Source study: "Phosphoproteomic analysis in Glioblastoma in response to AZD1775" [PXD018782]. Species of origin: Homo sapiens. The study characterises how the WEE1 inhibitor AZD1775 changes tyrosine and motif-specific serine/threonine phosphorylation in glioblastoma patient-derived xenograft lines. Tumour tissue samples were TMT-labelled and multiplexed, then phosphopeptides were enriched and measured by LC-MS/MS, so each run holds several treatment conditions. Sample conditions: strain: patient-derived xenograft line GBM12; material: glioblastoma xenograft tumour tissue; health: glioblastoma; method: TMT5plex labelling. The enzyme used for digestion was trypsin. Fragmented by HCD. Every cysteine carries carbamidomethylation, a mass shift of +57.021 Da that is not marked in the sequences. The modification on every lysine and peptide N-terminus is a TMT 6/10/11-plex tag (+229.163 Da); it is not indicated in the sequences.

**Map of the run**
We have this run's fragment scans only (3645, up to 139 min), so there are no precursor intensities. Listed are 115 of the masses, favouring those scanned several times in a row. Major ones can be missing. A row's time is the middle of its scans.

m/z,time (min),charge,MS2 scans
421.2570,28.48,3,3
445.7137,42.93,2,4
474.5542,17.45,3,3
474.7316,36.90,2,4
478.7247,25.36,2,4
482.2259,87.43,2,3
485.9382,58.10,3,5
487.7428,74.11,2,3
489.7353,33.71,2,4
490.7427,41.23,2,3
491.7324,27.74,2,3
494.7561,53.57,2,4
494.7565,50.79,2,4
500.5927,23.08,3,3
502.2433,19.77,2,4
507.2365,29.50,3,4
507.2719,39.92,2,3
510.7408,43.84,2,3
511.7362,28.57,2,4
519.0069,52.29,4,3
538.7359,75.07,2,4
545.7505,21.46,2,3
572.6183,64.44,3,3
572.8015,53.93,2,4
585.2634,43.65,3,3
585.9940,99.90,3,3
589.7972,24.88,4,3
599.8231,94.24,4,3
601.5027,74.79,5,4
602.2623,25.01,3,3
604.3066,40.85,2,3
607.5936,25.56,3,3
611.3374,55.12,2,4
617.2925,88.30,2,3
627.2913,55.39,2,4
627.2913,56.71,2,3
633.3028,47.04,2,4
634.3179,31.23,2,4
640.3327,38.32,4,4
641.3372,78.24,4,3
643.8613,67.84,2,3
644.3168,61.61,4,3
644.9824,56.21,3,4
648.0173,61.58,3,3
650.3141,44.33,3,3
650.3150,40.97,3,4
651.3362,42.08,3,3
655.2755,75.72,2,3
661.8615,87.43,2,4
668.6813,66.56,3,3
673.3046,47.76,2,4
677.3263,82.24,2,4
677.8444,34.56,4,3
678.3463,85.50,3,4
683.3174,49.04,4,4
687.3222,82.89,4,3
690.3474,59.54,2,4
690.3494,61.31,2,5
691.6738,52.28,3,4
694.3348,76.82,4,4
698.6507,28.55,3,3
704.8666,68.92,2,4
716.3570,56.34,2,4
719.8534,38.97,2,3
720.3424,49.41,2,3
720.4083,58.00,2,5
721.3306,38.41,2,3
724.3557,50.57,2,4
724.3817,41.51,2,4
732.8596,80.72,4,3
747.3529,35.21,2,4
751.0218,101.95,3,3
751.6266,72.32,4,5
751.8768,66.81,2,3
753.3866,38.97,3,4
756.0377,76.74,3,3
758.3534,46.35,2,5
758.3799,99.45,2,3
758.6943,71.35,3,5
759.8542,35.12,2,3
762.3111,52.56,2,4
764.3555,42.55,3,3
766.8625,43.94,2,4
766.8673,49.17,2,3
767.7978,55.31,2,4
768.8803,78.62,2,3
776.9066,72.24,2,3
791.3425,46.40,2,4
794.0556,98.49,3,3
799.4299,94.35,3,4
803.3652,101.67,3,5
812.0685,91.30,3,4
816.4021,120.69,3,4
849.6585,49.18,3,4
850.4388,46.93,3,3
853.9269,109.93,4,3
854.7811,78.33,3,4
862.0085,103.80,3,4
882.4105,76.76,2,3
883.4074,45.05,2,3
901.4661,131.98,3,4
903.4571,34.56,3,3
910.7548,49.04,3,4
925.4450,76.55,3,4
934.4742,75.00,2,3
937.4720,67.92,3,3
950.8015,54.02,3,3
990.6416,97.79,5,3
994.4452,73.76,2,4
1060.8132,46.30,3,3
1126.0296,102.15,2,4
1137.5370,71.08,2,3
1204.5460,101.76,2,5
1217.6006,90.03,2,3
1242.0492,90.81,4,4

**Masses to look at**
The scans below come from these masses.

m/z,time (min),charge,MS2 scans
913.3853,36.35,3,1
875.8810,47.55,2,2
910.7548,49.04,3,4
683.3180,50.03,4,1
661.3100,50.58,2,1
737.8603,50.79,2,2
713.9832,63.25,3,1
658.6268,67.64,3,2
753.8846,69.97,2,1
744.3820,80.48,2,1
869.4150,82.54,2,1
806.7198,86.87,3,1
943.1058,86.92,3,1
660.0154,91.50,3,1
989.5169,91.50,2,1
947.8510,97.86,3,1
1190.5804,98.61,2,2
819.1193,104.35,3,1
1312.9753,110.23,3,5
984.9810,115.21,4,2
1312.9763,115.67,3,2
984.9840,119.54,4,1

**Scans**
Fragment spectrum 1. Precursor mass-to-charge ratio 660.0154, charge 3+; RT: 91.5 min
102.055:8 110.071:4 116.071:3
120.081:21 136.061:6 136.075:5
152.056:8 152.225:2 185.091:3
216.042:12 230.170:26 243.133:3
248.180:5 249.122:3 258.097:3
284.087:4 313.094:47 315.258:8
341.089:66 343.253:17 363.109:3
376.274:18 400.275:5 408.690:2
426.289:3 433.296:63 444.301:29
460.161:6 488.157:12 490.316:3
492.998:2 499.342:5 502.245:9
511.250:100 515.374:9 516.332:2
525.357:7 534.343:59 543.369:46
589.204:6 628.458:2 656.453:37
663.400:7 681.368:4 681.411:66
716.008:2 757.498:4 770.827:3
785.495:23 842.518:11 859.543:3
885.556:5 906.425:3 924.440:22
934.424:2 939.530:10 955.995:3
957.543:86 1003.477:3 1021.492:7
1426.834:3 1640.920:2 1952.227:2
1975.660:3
Fragment assignments:
376.27	y1 +K
433.30	y2 +G
534.34	y3 +T
681.41	y4 +F
924.44	y5 +Y[Phospho]
1021.49	y6 +P
511.25	y6++
343.25	b1 +L
444.30	b2 +T
543.37	b3 +V
656.45	b4 +L
785.50	b5 +E
842.52	b6 +G
957.54	b7 +D
516.33	y3-H2O
663.40	y4-H2O
906.43	y5-H2O
1003.48	y6-H2O
502.25	y6-H2O++
426.29	b2-H2O
525.36	b3-H2O
939.53	b7-H2O
315.26	a1
515.37	a3
628.46	a4
757.50	a5
243.13	internal-LE
249.12	internal-FT
313.09	internal-PY[Phospho]-CO
341.09	internal-PY[Phospho]
488.16	internal-PY[Phospho]F
589.20	internal-PY[Phospho]FT
102.06	immonium E
120.08	immonium F
136.08	immonium Y
216.04	immonium Y(ph)
230.17	tag ion
Putative peptide: LTVLEGDPY[Phospho]FTGK
Probability: 0.99
Also possible: none

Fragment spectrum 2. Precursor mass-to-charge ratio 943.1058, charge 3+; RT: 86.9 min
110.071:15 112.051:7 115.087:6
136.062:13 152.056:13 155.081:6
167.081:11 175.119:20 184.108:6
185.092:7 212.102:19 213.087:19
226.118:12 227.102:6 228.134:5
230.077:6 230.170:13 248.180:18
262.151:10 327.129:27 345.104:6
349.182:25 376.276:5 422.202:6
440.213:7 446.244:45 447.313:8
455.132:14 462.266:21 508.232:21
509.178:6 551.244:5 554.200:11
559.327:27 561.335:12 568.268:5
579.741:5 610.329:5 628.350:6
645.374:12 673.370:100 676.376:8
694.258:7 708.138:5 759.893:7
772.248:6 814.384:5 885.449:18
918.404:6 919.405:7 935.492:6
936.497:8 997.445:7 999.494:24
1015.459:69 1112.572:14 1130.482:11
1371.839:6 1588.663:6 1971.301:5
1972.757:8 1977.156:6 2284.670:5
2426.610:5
Fragment assignments:
175.12	y1 +R
262.15	y2 +S
349.18	y3 +S
462.27	y4 +L
561.34	y5 +V
918.40	y7 +NY[Phospho]
1015.46	y8 +P
508.23	y8++
1130.48	y9 +D
446.24	b2 +TD
559.33	b3 +L
673.37	b4 +N
885.45	b6 +PD
999.49	b7 +N
1112.57	b8 +L
997.45	y8-H2O
645.37	a4
184.11	internal-NP-CO
185.09	internal-PD-CO
212.10	internal-NP
213.09	internal-PD
228.13	internal-LN
230.08	internal-DN
327.13	internal-NPD
345.10	internal-GGDD
440.21	internal-DLNP
455.13	internal-PNY[Phospho]
554.20	internal-PNY[Phospho]V
568.27	internal-PDNLQ
230.17	tag ion
Putative peptide: TDLNPDNLQGGDDLDPNY[Phospho]VLSSR
Probability: 0.99
Also possible: none

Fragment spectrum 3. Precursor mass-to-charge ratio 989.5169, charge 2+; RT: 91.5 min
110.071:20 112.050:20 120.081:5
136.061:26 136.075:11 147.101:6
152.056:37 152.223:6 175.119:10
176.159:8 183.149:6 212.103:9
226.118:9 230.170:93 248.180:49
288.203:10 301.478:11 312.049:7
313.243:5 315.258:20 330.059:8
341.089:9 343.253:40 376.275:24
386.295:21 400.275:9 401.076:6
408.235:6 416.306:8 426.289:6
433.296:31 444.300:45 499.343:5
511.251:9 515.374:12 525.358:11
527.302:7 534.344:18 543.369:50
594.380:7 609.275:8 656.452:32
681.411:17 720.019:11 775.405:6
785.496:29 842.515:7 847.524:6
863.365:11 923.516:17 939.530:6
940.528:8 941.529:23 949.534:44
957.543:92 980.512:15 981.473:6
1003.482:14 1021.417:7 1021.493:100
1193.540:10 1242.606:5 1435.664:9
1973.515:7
Same neutral mass as scan 1, at another charge and at about the same time. Shared peaks include that scan's b6, b7, y1, y2, y3, y4, y6 and y6++.
Fragment assignments:
376.28	y1 +K
433.30	y2 +G
534.34	y3 +T
681.41	y4 +F
1021.49	y6 +PY[Phospho]
511.25	y6++
1193.54	y8 +GD
1435.66	y10 +LE
343.25	b1 +L
444.30	b2 +T
543.37	b3 +V
656.45	b4 +L
785.50	b5 +E
842.52	b6 +G
957.54	b7 +D
1003.48	y6-H2O
426.29	b2-H2O
525.36	b3-H2O
939.53	b7-H2O
315.26	a1
416.31	a2
515.37	a3
940.53	prec-H3PO4++
980.51	prec-H2O++
341.09	internal-PY[Phospho]
120.08	immonium F
136.08	immonium Y
230.17	tag ion
Putative peptide: LTVLEGDPY[Phospho]FTGK
Probability: 0.99
Also possible: none

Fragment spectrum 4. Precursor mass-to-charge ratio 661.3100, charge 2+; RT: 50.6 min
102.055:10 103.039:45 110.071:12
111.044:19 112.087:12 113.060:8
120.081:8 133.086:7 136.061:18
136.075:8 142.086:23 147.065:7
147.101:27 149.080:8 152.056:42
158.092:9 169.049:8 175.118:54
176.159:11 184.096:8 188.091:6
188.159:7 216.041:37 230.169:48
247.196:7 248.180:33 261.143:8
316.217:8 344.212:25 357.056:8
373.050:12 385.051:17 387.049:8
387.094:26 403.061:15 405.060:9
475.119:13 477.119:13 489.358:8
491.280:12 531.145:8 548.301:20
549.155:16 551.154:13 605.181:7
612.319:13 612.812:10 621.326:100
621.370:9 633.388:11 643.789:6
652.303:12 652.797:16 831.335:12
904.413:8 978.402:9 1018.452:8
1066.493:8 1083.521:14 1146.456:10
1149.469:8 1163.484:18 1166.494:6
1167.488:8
Fragment assignments:
175.12	y1 +R
831.34	y6
978.40	y7 +F
344.21	b1 +N
491.28	b2 +F
548.30	b3 +G
904.41	b5 +LY[Phospho]
1018.45	b6 +N
158.09	y1-NH3
316.22	a1
612.32	prec-H3PO4++
652.30	prec-H2O++
652.80	prec-NH3++
102.06	immonium E
112.09	immonium R-NH3
120.08	immonium F
136.08	immonium Y
216.04	immonium Y(ph)
230.17	tag ion
Putative peptide: NFGLY[Phospho]NER
Probability: 0.99
Also possible: none

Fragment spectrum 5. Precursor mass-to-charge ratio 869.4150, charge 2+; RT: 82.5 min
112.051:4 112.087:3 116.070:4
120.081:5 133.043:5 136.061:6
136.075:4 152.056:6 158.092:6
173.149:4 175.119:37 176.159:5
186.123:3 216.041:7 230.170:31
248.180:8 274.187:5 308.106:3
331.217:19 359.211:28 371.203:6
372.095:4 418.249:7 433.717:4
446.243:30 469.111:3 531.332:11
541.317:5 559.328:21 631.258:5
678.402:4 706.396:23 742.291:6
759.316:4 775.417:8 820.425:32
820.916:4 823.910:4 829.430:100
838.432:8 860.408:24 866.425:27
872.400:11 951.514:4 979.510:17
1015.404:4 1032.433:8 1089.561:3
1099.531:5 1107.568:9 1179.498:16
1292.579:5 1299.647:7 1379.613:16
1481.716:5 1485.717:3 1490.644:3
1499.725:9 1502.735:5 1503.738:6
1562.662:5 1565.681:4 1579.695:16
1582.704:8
Fragment assignments:
175.12	y1 +R
274.19	y2 +V
631.26	y4 +Y[Phospho]N
759.32	y5 +Q
872.40	y6 +I
1032.43	y7 +C
1179.50	y8 +F
1292.58	y9 +I
1379.61	y10 +S
359.21	b1 +E
446.24	b2 +S
559.33	b3 +I
706.40	b4 +F
866.43	b5 +C
979.51	b6 +I
1107.57	b7 +Q
158.09	y1-NH3
371.20	y3-NH3
742.29	y5-NH3
1015.40	y7-NH3
541.32	b3-H2O
1089.56	b7-H2O
331.22	a1
418.25	a2
531.33	a3
678.40	a4
838.43	a5
951.51	a6
820.43	prec-H3PO4++
860.41	prec-H2O++
308.11	internal-FC
372.10	internal-QY[Phospho]
112.09	immonium R-NH3
120.08	immonium F
133.04	immonium C(cam)
136.08	immonium Y
216.04	immonium Y(ph)
230.17	tag ion
Putative peptide: ESIFCIQY[Phospho]NVR
Probability: 0.99
Also possible: none

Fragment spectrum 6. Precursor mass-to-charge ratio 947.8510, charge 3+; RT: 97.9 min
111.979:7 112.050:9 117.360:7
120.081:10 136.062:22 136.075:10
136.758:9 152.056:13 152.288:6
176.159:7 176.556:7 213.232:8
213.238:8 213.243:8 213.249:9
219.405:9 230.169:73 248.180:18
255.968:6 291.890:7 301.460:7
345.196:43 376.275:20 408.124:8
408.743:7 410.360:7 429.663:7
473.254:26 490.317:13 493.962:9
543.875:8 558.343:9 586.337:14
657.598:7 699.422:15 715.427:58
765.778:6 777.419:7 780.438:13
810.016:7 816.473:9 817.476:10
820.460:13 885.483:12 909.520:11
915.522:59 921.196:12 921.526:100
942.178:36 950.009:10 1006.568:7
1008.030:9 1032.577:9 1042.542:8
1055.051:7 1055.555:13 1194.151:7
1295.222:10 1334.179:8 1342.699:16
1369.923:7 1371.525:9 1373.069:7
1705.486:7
Fragment assignments:
376.28	y1 +K
490.32	y2 +N
715.43	y4 +PQ
816.47	y5 +T
408.74	y5++
780.44	y9++
345.20	b1 +D
473.25	b2 +Q
586.34	b3 +L
699.42	b4 +I
820.46	b9++
1055.56	y7-H2O
1055.05	b13-H2O++
558.34	a3
942.18	prec-NH3+++
136.08	immonium Y
230.17	tag ion
Putative peptide: DQLIY[Phospho]NLLKEEQTPQNK
Probability: 0.99
Also possible: none

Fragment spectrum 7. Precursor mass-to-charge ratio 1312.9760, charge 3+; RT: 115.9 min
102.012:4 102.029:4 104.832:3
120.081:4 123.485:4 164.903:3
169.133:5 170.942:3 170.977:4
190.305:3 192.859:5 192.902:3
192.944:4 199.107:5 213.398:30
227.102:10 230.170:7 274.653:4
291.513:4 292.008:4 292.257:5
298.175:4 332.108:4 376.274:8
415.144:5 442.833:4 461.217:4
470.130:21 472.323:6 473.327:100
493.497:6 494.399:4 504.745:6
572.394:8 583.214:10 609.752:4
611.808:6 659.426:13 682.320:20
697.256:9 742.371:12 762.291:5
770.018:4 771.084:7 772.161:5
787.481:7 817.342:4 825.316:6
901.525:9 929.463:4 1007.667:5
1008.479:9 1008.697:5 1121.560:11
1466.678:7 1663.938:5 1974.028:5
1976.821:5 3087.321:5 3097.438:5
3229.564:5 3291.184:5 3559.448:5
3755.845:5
Fragment assignments:
376.27	y1 +K
473.33	y2 +P
572.39	y3 +V
659.43	y4 +S
787.48	y5 +Q
901.53	y6 +N
742.37	y10++
682.32	b4
1008.48	b8
1121.56	b9 +L
1466.68	b12 +TED
199.11	internal-PT
227.10	internal-PE
332.11	internal-EDS
470.13	internal-PEY[Phospho]
583.21	internal-PEY[Phospho]I
697.26	internal-PEY[Phospho]IN
825.32	internal-PEY[Phospho]INQ
120.08	immonium F
230.17	tag ion
Putative peptide: YSSDPTGALTEDSIDDTFLPVPEY[Phospho]INQSVPK
Probability: 0.85
Also possible: none

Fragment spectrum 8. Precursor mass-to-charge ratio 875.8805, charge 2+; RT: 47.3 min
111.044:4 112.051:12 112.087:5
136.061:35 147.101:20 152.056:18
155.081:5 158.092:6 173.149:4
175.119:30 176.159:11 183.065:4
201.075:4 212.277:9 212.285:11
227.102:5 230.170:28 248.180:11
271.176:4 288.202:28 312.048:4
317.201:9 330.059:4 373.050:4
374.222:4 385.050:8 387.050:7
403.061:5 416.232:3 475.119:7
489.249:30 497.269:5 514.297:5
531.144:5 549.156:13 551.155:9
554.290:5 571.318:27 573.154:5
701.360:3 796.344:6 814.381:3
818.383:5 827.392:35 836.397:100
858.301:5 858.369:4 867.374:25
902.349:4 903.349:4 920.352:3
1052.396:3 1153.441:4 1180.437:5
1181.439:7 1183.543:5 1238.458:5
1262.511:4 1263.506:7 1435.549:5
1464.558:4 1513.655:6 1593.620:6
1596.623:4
Fragment assignments:
175.12	y1 +R
288.20	y2 +L
514.30	y4 +PE
571.32	y5 +G
1262.51	y10
317.20	b1 +S
374.22	b2 +G
489.25	b3 +D
920.35	b6 +Y[Phospho]ST
1180.44	b8 +ME
158.09	y1-NH3
271.18	y2-NH3
497.27	y4-NH3
554.29	y5-NH3
814.38	y7-NH3
902.35	b6-H2O
112.09	immonium R-NH3
230.17	tag ion
903.35	b6-H2O iso1
Putative peptide: SGDY[Phospho]STMEGPELR
Probability: 0.99
Also possible: none

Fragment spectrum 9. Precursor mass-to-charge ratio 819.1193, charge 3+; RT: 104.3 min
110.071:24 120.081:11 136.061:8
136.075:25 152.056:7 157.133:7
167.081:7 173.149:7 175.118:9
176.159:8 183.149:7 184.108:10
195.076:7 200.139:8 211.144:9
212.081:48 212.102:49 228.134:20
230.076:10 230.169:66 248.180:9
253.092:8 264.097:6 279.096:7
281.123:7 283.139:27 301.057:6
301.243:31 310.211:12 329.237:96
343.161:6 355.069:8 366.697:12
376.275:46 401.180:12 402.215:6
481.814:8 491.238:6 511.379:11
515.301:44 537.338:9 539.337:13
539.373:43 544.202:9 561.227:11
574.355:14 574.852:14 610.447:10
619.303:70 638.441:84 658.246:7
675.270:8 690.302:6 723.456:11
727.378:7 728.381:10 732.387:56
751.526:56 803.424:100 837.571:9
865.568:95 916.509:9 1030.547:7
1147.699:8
Fragment assignments:
376.28	y1 +K
619.30	y2 +Y[Phospho]
732.39	y3 +I
366.70	y3++
803.42	y4 +A
402.22	y4++
916.51	y5 +L
1030.55	y6 +N
329.24	b1 +V
539.37	b3 +PI
638.44	b4 +V
751.53	b5 +I
865.57	b6 +N
1147.70	b9 +PNA
301.24	a1
511.38	a3
610.45	a4
837.57	a6
183.15	internal-PI-CO
184.11	internal-NP-CO
200.14	internal-IN-CO
211.14	internal-PI
212.10	internal-NP
228.13	internal-IN
230.08	internal-DN
279.10	internal-YD
283.14	internal-PNA
310.21	internal-PIV
343.16	internal-DNL
537.34	internal-PIVIN
561.23	internal-PNAYD
675.27	internal-PNAYDN
136.08	immonium Y
230.17	tag ion
Putative peptide: VPIVINPNAYDNLAIY[Phospho]K
Probability: 0.99
Also possible: none

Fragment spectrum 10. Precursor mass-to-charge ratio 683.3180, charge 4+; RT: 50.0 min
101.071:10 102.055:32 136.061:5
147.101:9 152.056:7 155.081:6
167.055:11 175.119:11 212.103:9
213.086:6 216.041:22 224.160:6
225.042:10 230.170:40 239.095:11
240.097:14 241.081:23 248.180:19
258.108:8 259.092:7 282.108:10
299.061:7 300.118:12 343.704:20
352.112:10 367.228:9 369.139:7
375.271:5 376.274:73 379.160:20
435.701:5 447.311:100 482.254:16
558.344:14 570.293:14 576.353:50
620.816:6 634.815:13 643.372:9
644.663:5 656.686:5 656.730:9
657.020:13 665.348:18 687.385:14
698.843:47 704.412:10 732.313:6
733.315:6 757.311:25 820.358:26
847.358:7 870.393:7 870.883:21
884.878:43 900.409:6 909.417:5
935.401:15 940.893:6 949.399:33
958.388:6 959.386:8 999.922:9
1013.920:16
Fragment assignments:
376.27	y1 +K
447.31	y2 +A
224.16	y2++
576.35	y3 +E
704.41	y4 +Q
367.23	b1 +H
482.25	b2 +D
757.31	b4 +CD
379.16	b4++
870.39	b5 +L
435.70	b5++
570.29	b7++ +LR
634.82	b8++ +E
698.84	b9++ +Q
820.36	b10++ +Y[Phospho]
884.88	b11++ +E
949.40	b12++ +E
1013.92	b13++ +E
558.34	y3-H2O
687.39	y4-NH3
343.70	y4-H2O++
940.89	b12-NH3++
240.10	internal-EQ-H2O
241.08	internal-EE-H2O
258.11	internal-EQ
259.09	internal-EE
101.07	immonium Q
102.06	immonium E
216.04	immonium Y(ph)
230.17	tag ion
Putative peptide: HDCDLLREQY[Phospho]EEEQEAK
Probability: 0.99
Also possible: none

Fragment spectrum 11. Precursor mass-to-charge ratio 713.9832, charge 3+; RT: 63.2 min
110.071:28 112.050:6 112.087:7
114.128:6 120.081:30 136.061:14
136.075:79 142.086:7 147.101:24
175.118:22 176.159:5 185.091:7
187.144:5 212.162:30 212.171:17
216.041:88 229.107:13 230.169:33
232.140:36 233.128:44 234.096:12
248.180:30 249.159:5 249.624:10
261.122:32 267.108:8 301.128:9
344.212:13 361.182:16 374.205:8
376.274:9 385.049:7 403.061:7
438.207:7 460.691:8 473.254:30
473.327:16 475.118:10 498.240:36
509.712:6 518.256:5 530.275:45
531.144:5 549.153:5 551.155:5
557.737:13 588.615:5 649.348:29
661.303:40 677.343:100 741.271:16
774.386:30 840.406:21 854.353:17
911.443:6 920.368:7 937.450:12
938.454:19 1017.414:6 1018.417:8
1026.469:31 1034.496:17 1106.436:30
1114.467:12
Fragment assignments:
175.12	y1 +R
232.14	y2 +G
361.18	y3 +E
498.24	y4 +H
249.62	y4++
661.30	y5 +Y
774.39	y6 +L
1017.41	y7 +Y[Phospho]
1114.47	y8 +P
557.74	y8++
344.21	b1 +N
473.25	b2 +E
530.28	b3 +G
677.34	b4 +F
840.41	b5 +Y
911.44	b6 +A
1026.47	b7 +D
649.35	a4
267.11	internal-HE
301.13	internal-YH
110.07	immonium H
112.09	immonium R-NH3
120.08	immonium F
136.08	immonium Y
216.04	immonium Y(ph)
230.17	tag ion
Putative peptide: NEGFYADPY[Phospho]LYHEGR
Probability: 0.65
Also possible: NEGFYADPYLY[Phospho]HEGR [0.30]
Too few site-determining ions to place the modification firmly.

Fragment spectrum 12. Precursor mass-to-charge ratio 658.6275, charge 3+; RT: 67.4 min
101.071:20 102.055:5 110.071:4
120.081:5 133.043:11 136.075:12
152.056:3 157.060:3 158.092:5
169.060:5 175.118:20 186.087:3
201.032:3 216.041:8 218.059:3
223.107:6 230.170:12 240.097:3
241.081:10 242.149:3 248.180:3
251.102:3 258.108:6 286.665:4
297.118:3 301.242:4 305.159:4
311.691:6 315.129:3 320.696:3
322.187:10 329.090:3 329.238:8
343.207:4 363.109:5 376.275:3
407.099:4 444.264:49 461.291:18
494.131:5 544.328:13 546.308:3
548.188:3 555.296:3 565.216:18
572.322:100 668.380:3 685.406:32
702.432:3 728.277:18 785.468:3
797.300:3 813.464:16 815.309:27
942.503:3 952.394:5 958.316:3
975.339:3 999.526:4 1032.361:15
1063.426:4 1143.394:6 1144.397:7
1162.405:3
Fragment assignments:
175.12	y1 +R
322.19	y2 +F
565.22	y3 +Y[Phospho]
728.28	y4 +Y
815.31	y5 +S
975.34	y6 +C
1032.36	y7 +G
329.24	b1 +V
444.26	b2 +D
572.32	b3 +Q
685.41	b4 +L
813.46	b5 +Q
942.50	b6 +E
999.53	b7 +G
158.09	y1-NH3
305.16	y2-NH3
548.19	y3-NH3
797.30	y5-H2O
958.32	y6-NH3
1143.39	y8-H2O
555.30	b3-NH3
668.38	b4-NH3
301.24	a1
544.33	a3
785.47	a5
218.06	internal-GC
223.11	internal-SY-CO
240.10	internal-QE-H2O
242.15	internal-QL
251.10	internal-SY
258.11	internal-QE
297.12	internal-QEG-H2O
315.13	internal-QEG
407.10	internal-YY[Phospho]
494.13	internal-SYY[Phospho]
101.07	immonium Q
102.06	immonium E
120.08	immonium F
133.04	immonium C(cam)
136.08	immonium Y
216.04	immonium Y(ph)
230.17	tag ion
1144.40	y8-H2O iso1
Putative peptide: VDQLQEGCSYY[Phospho]FR
Probability: 0.98
Also possible: none

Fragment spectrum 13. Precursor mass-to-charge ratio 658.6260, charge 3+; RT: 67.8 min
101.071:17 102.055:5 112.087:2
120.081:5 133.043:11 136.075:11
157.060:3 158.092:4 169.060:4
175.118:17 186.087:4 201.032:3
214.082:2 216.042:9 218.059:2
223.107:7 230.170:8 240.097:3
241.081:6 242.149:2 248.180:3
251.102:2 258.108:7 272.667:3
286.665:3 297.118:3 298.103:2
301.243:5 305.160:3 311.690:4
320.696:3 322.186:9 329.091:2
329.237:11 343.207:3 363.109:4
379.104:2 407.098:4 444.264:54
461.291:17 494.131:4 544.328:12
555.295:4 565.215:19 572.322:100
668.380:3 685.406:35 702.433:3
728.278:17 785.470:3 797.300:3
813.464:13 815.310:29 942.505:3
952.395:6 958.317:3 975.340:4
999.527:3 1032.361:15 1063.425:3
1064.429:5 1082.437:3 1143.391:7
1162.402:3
The same precursor as scan 12 and at about the same time. The peaks in common include scan 12's b7, y1, y2, y3, y4, y5, y6 and y7.
Fragment assignments:
175.12	y1 +R
322.19	y2 +F
565.22	y3 +Y[Phospho]
728.28	y4 +Y
815.31	y5 +S
975.34	y6 +C
1032.36	y7 +G
329.24	b1 +V
444.26	b2 +D
572.32	b3 +Q
685.41	b4 +L
813.46	b5 +Q
942.51	b6 +E
999.53	b7 +G
158.09	y1-NH3
305.16	y2-NH3
797.30	y5-H2O
958.32	y6-NH3
1143.39	y8-H2O
555.30	b3-NH3
668.38	b4-NH3
301.24	a1
544.33	a3
785.47	a5
218.06	internal-GC
223.11	internal-SY-CO
240.10	internal-QE-H2O
242.15	internal-QL
251.10	internal-SY
258.11	internal-QE
379.10	internal-YY[Phospho]-CO
407.10	internal-YY[Phospho]
494.13	internal-SYY[Phospho]
101.07	immonium Q
102.06	immonium E
112.09	immonium R-NH3
120.08	immonium F
133.04	immonium C(cam)
136.08	immonium Y
216.04	immonium Y(ph)
230.17	tag ion
Putative peptide: VDQLQEGCSYY[Phospho]FR
Probability: 0.95
Also possible: none

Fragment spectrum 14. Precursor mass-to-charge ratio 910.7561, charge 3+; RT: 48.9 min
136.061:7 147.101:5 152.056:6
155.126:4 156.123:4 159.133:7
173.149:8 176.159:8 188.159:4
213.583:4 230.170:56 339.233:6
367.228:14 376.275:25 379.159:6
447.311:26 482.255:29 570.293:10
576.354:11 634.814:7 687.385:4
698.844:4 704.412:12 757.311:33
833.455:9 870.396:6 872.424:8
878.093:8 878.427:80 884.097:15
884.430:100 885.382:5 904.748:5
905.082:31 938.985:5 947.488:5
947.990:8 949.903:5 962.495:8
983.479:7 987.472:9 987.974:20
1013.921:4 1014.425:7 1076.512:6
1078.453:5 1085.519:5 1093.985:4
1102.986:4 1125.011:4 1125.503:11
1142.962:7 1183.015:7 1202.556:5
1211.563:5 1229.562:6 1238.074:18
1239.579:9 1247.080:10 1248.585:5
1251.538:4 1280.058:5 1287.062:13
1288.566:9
The same neutral mass as scan 10, at another charge. Shared peaks include scan 10's b7++, b8++, b9++, b13++, y1, y2, y3 and y4.
Fragment assignments:
376.28	y1 +K
447.31	y2 +A
576.35	y3 +E
704.41	y4 +Q
833.46	y5 +E
962.50	y6 +E
987.47	y13++
367.23	b1 +H
482.26	b2 +D
757.31	b4 +CD
379.16	b4++
870.40	b5 +L
983.48	b6 +L
570.29	b7++ +R
634.81	b8++ +E
698.84	b9++ +Q
1013.92	b13++
687.39	y4-NH3
339.23	a1
878.09	prec-H3PO4+++
904.75	prec-H2O+++
905.08	prec-NH3+++
230.17	tag ion
987.97	y13++ iso1
1014.43	b13++ iso1
Putative peptide: HDCDLLREQY[Phospho]EEEQEAK
Probability: 0.99
Also possible: none

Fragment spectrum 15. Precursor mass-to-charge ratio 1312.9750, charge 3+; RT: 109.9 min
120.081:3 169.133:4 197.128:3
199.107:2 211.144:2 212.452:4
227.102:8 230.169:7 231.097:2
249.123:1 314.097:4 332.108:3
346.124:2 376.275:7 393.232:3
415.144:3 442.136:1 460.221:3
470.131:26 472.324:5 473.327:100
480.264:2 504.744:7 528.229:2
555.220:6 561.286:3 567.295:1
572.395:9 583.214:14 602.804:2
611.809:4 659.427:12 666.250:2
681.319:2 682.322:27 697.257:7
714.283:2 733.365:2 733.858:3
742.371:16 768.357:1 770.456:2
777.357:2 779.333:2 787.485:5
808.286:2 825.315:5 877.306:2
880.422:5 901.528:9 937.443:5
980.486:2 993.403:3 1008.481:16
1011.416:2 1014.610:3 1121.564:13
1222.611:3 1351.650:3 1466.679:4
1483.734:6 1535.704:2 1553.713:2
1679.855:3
Same precursor as scan 7, but 6 min earlier. Recurring here: scan 7's b12, y1, y2, y3, y4, y5, y6 and y10++.
Fragment assignments:
376.28	y1 +K
473.33	y2 +P
572.40	y3 +V
659.43	y4 +S
787.49	y5 +Q
901.53	y6 +N
1014.61	y7 +I
1483.73	y10 +PEY[Phospho]
742.37	y10++
1679.86	y12 +PV
393.23	b1 +Y
480.26	b2 +S
567.30	b3 +S
682.32	b4 +D
880.42	b6 +PT
937.44	b7 +G
1008.48	b8 +A
1121.56	b9 +L
1222.61	b10 +T
1351.65	b11 +E
1466.68	b12 +D
1553.71	b13 +S
770.46	y5-NH3
733.37	y10-H2O++
733.86	y10-NH3++
1535.70	b13-H2O
980.49	a8
169.13	internal-PV-CO
197.13	internal-PV
199.11	internal-PT
211.14	internal-LP
227.10	internal-PE
231.10	internal-TE
249.12	internal-TF
314.10	internal-EDS-H2O
332.11	internal-EDS
346.12	internal-TED
470.13	internal-PEY[Phospho]
583.21	internal-PEY[Phospho]I
666.25	internal-PVPEY[Phospho]
697.26	internal-PEY[Phospho]IN
779.33	internal-PVPEY[Phospho]I
825.32	internal-PEY[Phospho]INQ
120.08	immonium F
230.17	tag ion
Putative peptide: YSSDPTGALTEDSIDDTFLPVPEY[Phospho]INQSVPK
Probability: 0.99
Also possible: none

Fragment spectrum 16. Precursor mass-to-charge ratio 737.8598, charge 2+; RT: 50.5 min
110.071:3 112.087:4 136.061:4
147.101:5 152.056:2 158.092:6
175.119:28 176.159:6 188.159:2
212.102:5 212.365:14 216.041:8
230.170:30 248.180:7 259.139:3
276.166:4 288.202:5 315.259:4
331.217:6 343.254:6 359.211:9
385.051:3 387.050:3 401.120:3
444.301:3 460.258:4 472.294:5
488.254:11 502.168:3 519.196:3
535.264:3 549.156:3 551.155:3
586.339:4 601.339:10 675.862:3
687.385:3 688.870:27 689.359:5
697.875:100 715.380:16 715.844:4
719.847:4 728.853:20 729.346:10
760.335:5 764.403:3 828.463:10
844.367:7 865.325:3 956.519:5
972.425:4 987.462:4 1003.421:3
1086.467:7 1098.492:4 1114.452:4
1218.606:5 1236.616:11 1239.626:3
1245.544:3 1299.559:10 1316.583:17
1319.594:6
Fragment assignments:
175.12	y1 +R
276.17	y2 +T
987.46	y7
359.21	b1 +E
488.25	b2 +E
601.34	b3 +L
844.37	b4 +Y[Phospho]
972.43	b5 +Q
1086.47	b6 +N
158.09	y1-NH3
259.14	y2-NH3
1098.49	y8-H2O
331.22	a1
460.26	a2
688.87	prec-H3PO4++
728.85	prec-H2O++
729.35	prec-NH3++
112.09	immonium R-NH3
216.04	immonium Y(ph)
230.17	tag ion
Putative peptide: EELY[Phospho]QNLTR
Probability: 0.99
Also possible: none

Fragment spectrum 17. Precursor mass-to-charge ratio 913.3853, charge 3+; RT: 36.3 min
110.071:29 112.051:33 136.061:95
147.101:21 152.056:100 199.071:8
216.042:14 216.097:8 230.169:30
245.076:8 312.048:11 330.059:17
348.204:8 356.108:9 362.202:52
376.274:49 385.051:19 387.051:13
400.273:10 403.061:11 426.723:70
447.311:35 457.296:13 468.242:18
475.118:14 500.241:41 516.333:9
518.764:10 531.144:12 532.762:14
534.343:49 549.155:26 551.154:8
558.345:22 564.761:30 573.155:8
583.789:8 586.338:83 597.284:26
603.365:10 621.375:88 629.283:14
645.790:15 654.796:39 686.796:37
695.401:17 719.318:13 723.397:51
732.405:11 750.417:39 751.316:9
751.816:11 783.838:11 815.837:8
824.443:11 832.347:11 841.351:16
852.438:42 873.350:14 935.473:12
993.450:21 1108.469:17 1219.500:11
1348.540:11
Fragment assignments:
376.27	y1 +K
447.31	y2 +A
534.34	y3 +S
621.38	y4 +S
750.42	y5 +E
993.45	y6 +Y[Phospho]
1108.47	y7 +D
400.27	b2 +GL
457.30	b3 +G
586.34	b4 +E
723.40	b5 +H
362.20	b5++
852.44	b6 +E
426.72	b6++
500.24	b7++ +M[Oxidation]
564.76	b8++ +E
629.28	b9++ +E
686.80	b10++ +D
751.32	b11++ +E
815.84	b12++ +E
873.35	b13++ +D
516.33	y3-H2O
603.37	y4-H2O
732.41	y5-H2O
1219.50	y8-H2O
1348.54	y9-H2O
935.47	b7-CH4SO
558.35	a4
695.40	a5
824.44	a6
245.08	internal-ED
110.07	immonium H
216.04	immonium Y(ph)
230.17	tag ion
751.82	b11++ iso1
Putative peptide: GLGEHEM[Oxidation]EEDEEDY[Phospho]ESSAK
Probability: 0.99
Also possible: none

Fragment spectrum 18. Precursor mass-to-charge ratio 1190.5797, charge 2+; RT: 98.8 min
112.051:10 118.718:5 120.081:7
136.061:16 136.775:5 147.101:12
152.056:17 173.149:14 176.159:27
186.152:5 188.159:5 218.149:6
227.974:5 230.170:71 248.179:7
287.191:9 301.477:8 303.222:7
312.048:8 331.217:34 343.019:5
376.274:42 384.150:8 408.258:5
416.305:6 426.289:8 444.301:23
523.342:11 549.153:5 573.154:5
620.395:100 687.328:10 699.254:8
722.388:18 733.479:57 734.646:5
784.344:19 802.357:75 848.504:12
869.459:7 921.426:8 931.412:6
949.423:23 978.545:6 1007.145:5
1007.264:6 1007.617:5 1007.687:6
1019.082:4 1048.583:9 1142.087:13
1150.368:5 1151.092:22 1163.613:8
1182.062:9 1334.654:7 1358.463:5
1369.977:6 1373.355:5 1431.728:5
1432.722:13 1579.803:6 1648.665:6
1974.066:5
Fragment assignments:
376.27	y1 +K
523.34	y2 +F
620.40	y3 +P
733.48	y4 +L
848.50	y5 +D
1048.58	y7 +AE
1163.61	y8 +D
1431.73	y11 +PGN
331.22	b1 +T
444.30	b2 +L
687.33	b3 +Y[Phospho]
802.36	b4 +D
949.42	b5 +F
426.29	b2-H2O
784.34	b4-H2O
931.41	b5-H2O
303.22	a1
416.31	a2
921.43	a5
1182.06	prec-NH3++
384.15	internal-PGND
120.08	immonium F
230.17	tag ion
Putative peptide: TLY[Phospho]DFPGNDAEDLPFK
Probability: 0.99
Also possible: none

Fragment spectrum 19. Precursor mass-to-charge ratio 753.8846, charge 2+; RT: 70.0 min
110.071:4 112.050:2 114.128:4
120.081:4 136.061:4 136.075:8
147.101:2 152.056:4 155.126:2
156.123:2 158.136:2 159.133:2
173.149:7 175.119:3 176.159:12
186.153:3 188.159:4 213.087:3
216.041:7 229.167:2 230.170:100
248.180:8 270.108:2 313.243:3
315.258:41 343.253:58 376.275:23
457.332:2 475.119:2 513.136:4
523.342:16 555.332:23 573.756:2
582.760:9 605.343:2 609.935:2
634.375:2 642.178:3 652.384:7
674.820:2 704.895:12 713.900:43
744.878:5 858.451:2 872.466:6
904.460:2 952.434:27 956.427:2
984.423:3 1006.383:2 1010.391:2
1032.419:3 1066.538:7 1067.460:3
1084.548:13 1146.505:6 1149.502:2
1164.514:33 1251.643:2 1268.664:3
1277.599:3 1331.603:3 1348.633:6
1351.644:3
Fragment assignments:
376.28	y1 +K
523.34	y2 +F
652.38	y3 +E
952.43	y5 +GY[Phospho]
1067.46	y6 +D
1164.51	y7 +P
582.76	y7++
343.25	b1 +L
555.33	b3 +PD
984.42	b6 +GY[Phospho]E
634.38	y3-H2O
1146.51	y7-H2O
573.76	y7-H2O++
315.26	a1
956.43	a6
704.90	prec-H3PO4++
744.88	prec-H2O++
213.09	internal-PD
270.11	internal-PDG
513.14	internal-PDGY[Phospho]
642.18	internal-PDGY[Phospho]E
120.08	immonium F
136.08	immonium Y
216.04	immonium Y(ph)
230.17	tag ion
Putative peptide: LPDGY[Phospho]EFK
Probability: 0.99
Also possible: none

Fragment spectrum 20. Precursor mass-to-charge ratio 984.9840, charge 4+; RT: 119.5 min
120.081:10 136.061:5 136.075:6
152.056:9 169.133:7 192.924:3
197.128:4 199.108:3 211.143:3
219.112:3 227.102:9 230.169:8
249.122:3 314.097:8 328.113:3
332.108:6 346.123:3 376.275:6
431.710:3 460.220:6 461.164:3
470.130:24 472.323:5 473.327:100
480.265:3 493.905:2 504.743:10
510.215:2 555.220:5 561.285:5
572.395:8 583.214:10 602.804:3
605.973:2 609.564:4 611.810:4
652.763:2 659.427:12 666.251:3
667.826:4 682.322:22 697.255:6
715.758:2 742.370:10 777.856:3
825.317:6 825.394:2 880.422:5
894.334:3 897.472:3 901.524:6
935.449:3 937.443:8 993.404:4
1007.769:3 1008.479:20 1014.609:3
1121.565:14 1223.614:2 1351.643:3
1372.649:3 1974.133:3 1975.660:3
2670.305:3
The same neutral mass as scan 7, in a different charge state, but 4 min later. Recurring here: scan 7's b8, b9, y1, y2, y3, y4, y6 and y10++.
Fragment assignments:
376.28	y1 +K
473.33	y2 +P
572.40	y3 +V
659.43	y4 +S
901.52	y6 +NQ
1014.61	y7 +I
742.37	y10++ +PEY[Phospho]
480.27	b2 +YS
682.32	b4 +SD
880.42	b6 +PT
937.44	b7 +G
1008.48	b8 +A
1121.57	b9 +L
1351.64	b11 +TE
169.13	internal-PV-CO
197.13	internal-PV
199.11	internal-PT
211.14	internal-LP
227.10	internal-PE
249.12	internal-TF
314.10	internal-EDS-H2O
328.11	internal-TED-H2O
332.11	internal-EDS
346.12	internal-TED
470.13	internal-PEY[Phospho]
583.21	internal-PEY[Phospho]I
666.25	internal-PVPEY[Phospho]
697.26	internal-PEY[Phospho]IN
825.32	internal-PEY[Phospho]INQ
120.08	immonium F
136.08	immonium Y
230.17	tag ion
Putative peptide: YSSDPTGALTEDSIDDTFLPVPEY[Phospho]INQSVPK
Probability: 0.90
Also possible: none

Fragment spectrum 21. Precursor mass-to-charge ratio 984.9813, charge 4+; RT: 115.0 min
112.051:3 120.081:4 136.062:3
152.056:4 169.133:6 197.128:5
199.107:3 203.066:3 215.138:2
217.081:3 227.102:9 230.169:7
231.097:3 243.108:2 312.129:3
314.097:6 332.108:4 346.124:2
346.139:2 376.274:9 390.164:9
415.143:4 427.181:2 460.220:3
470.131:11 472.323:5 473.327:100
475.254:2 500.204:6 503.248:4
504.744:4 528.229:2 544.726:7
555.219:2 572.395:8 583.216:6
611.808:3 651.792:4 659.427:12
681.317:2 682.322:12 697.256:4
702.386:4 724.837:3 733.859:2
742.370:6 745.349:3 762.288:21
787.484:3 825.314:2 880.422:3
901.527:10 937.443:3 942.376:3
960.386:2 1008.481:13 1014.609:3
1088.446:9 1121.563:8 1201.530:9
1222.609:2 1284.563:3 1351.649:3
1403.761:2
The same neutral mass as scan 15, at another charge, but 5 min later. Shared peaks include scan 15's y1, y2, y3, y4, y5, y6, y7 and y10++.
Fragment assignments:
376.27	y1 +K
473.33	y2 +P
572.40	y3 +V
659.43	y4 +S
787.48	y5 +Q
901.53	y6 +N
1014.61	y7 +I
742.37	y10++ +PEY[Phospho]
682.32	b4
880.42	b6 +PT
937.44	b7 +G
1008.48	b8 +A
1121.56	b9 +L
1222.61	b10 +T
1351.65	b11 +E
733.86	y10-NH3++
169.13	internal-PV-CO
197.13	internal-PV
199.11	internal-PT
203.07	internal-SD
215.14	internal-LT
217.08	internal-DT
227.10	internal-PE
231.10	internal-TE
243.11	internal-NQ
314.10	internal-EDS-H2O
332.11	internal-EDS
346.12	internal-TED
470.13	internal-PEY[Phospho]
583.22	internal-PEY[Phospho]I
697.26	internal-PEY[Phospho]IN
825.31	internal-PEY[Phospho]INQ
120.08	immonium F
230.17	tag ion
Putative peptide: YSSDPTGALTEDSIDDTFLPVPEY[Phospho]INQSVPK
Probability: 0.55
Also possible: YSSDPTGALTEDS[Phospho]IDDTFLPVPEYINQSVPK [0.20]; YSSDPTGALTEDSIDDT[Phospho]FLPVPEYINQSVPK [0.15]
Too few site-determining ions to place the modification firmly.

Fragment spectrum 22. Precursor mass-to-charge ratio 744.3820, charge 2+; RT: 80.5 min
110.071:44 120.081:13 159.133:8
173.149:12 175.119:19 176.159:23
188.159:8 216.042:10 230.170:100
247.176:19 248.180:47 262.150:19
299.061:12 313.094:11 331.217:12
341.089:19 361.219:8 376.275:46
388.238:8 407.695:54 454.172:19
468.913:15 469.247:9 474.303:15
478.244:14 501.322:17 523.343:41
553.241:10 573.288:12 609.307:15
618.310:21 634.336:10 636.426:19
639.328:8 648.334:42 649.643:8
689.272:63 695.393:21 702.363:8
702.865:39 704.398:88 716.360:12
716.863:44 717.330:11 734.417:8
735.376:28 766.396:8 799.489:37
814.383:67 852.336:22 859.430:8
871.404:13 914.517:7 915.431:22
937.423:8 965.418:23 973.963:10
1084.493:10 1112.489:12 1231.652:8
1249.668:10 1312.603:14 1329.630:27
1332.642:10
Fragment assignments:
376.28	y1 +K
523.34	y2 +F
636.43	y3 +L
799.49	y4 +Y
914.52	y5 +D
331.22	b1 +T
689.27	b3 +Y[Phospho]D
852.34	b4 +Y
965.42	b5 +L
1112.49	b6 +F
937.42	a5
1084.49	a6
695.39	prec-H3PO4++
735.38	prec-H2O++
120.08	immonium F
216.04	immonium Y(ph)
230.17	tag ion
Putative peptide: TY[Phospho]DYLFK
Probability: 0.99
Also possible: none

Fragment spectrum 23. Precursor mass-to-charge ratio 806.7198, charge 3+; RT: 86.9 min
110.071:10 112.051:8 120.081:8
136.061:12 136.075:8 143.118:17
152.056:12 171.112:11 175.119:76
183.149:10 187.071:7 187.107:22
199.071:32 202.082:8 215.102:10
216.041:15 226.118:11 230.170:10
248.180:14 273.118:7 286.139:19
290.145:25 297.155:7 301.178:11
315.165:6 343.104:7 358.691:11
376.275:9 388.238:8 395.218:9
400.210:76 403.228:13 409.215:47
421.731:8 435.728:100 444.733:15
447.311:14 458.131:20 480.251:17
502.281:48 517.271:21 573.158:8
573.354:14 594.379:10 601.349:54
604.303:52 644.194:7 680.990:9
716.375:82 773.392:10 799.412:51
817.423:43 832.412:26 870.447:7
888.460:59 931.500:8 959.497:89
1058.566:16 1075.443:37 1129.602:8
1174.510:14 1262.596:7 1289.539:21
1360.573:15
Fragment assignments:
175.12	y1 +R
290.15	y2 +D
403.23	y3 +I
517.27	y4 +N
604.30	y5 +S
832.41	y7 +DI
1075.44	y8 +Y[Phospho]
1174.51	y9 +V
1289.54	y10 +D
1360.57	y11 +A
388.24	b2 +GT
502.28	b4 +GG
601.35	b5 +V
716.38	b6 +D
817.42	b7 +T
888.46	b8 +A
959.50	b9 +A
1058.57	b10 +V
1129.60	b11 +A
273.12	y2-NH3
799.41	b7-H2O
870.45	b8-H2O
573.35	a5
931.50	a9
143.12	internal-AV-CO
171.11	internal-AV
187.07	internal-AD
187.11	internal-VD-CO
202.08	internal-SN
215.10	internal-VD
286.14	internal-VAD
297.16	internal-ISN-H2O
315.17	internal-ISN
343.10	internal-VY[Phospho]
458.13	internal-DVY[Phospho]
573.16	internal-DVY[Phospho]D
136.08	immonium Y
216.04	immonium Y(ph)
230.17	tag ion
Putative peptide: GTGGVDTAAVADVY[Phospho]DISNIDR
Probability: 0.99
Also possible: none

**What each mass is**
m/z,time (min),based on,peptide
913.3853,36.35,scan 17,GLGEHEM[Oxidation]EEDEEDY[Phospho]ESSAK
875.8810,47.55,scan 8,SGDY[Phospho]STMEGPELR
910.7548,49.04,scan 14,HDCDLLREQY[Phospho]EEEQEAK
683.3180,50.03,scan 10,HDCDLLREQY[Phospho]EEEQEAK
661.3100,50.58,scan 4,NFGLY[Phospho]NER
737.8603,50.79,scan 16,EELY[Phospho]QNLTR
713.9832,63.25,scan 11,NEGFYADPY[Phospho]LYHEGR (site uncertain)
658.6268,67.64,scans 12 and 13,VDQLQEGCSYY[Phospho]FR
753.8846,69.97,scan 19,LPDGY[Phospho]EFK
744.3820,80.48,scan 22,TY[Phospho]DYLFK
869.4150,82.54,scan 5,ESIFCIQY[Phospho]NVR
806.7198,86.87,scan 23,GTGGVDTAAVADVY[Phospho]DISNIDR
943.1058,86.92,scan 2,TDLNPDNLQGGDDLDPNY[Phospho]VLSSR
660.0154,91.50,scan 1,LTVLEGDPY[Phospho]FTGK
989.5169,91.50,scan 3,LTVLEGDPY[Phospho]FTGK
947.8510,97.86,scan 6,DQLIY[Phospho]NLLKEEQTPQNK
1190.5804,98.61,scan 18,TLY[Phospho]DFPGNDAEDLPFK
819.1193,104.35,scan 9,VPIVINPNAYDNLAIY[Phospho]K
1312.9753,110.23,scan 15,YSSDPTGALTEDSIDDTFLPVPEY[Phospho]INQSVPK
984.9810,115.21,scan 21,YSSDPTGALTEDSIDDTFLPVPEY[Phospho]INQSVPK (site uncertain)
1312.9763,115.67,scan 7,YSSDPTGALTEDSIDDTFLPVPEY[Phospho]INQSVPK
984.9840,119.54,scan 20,YSSDPTGALTEDSIDDTFLPVPEY[Phospho]INQSVPK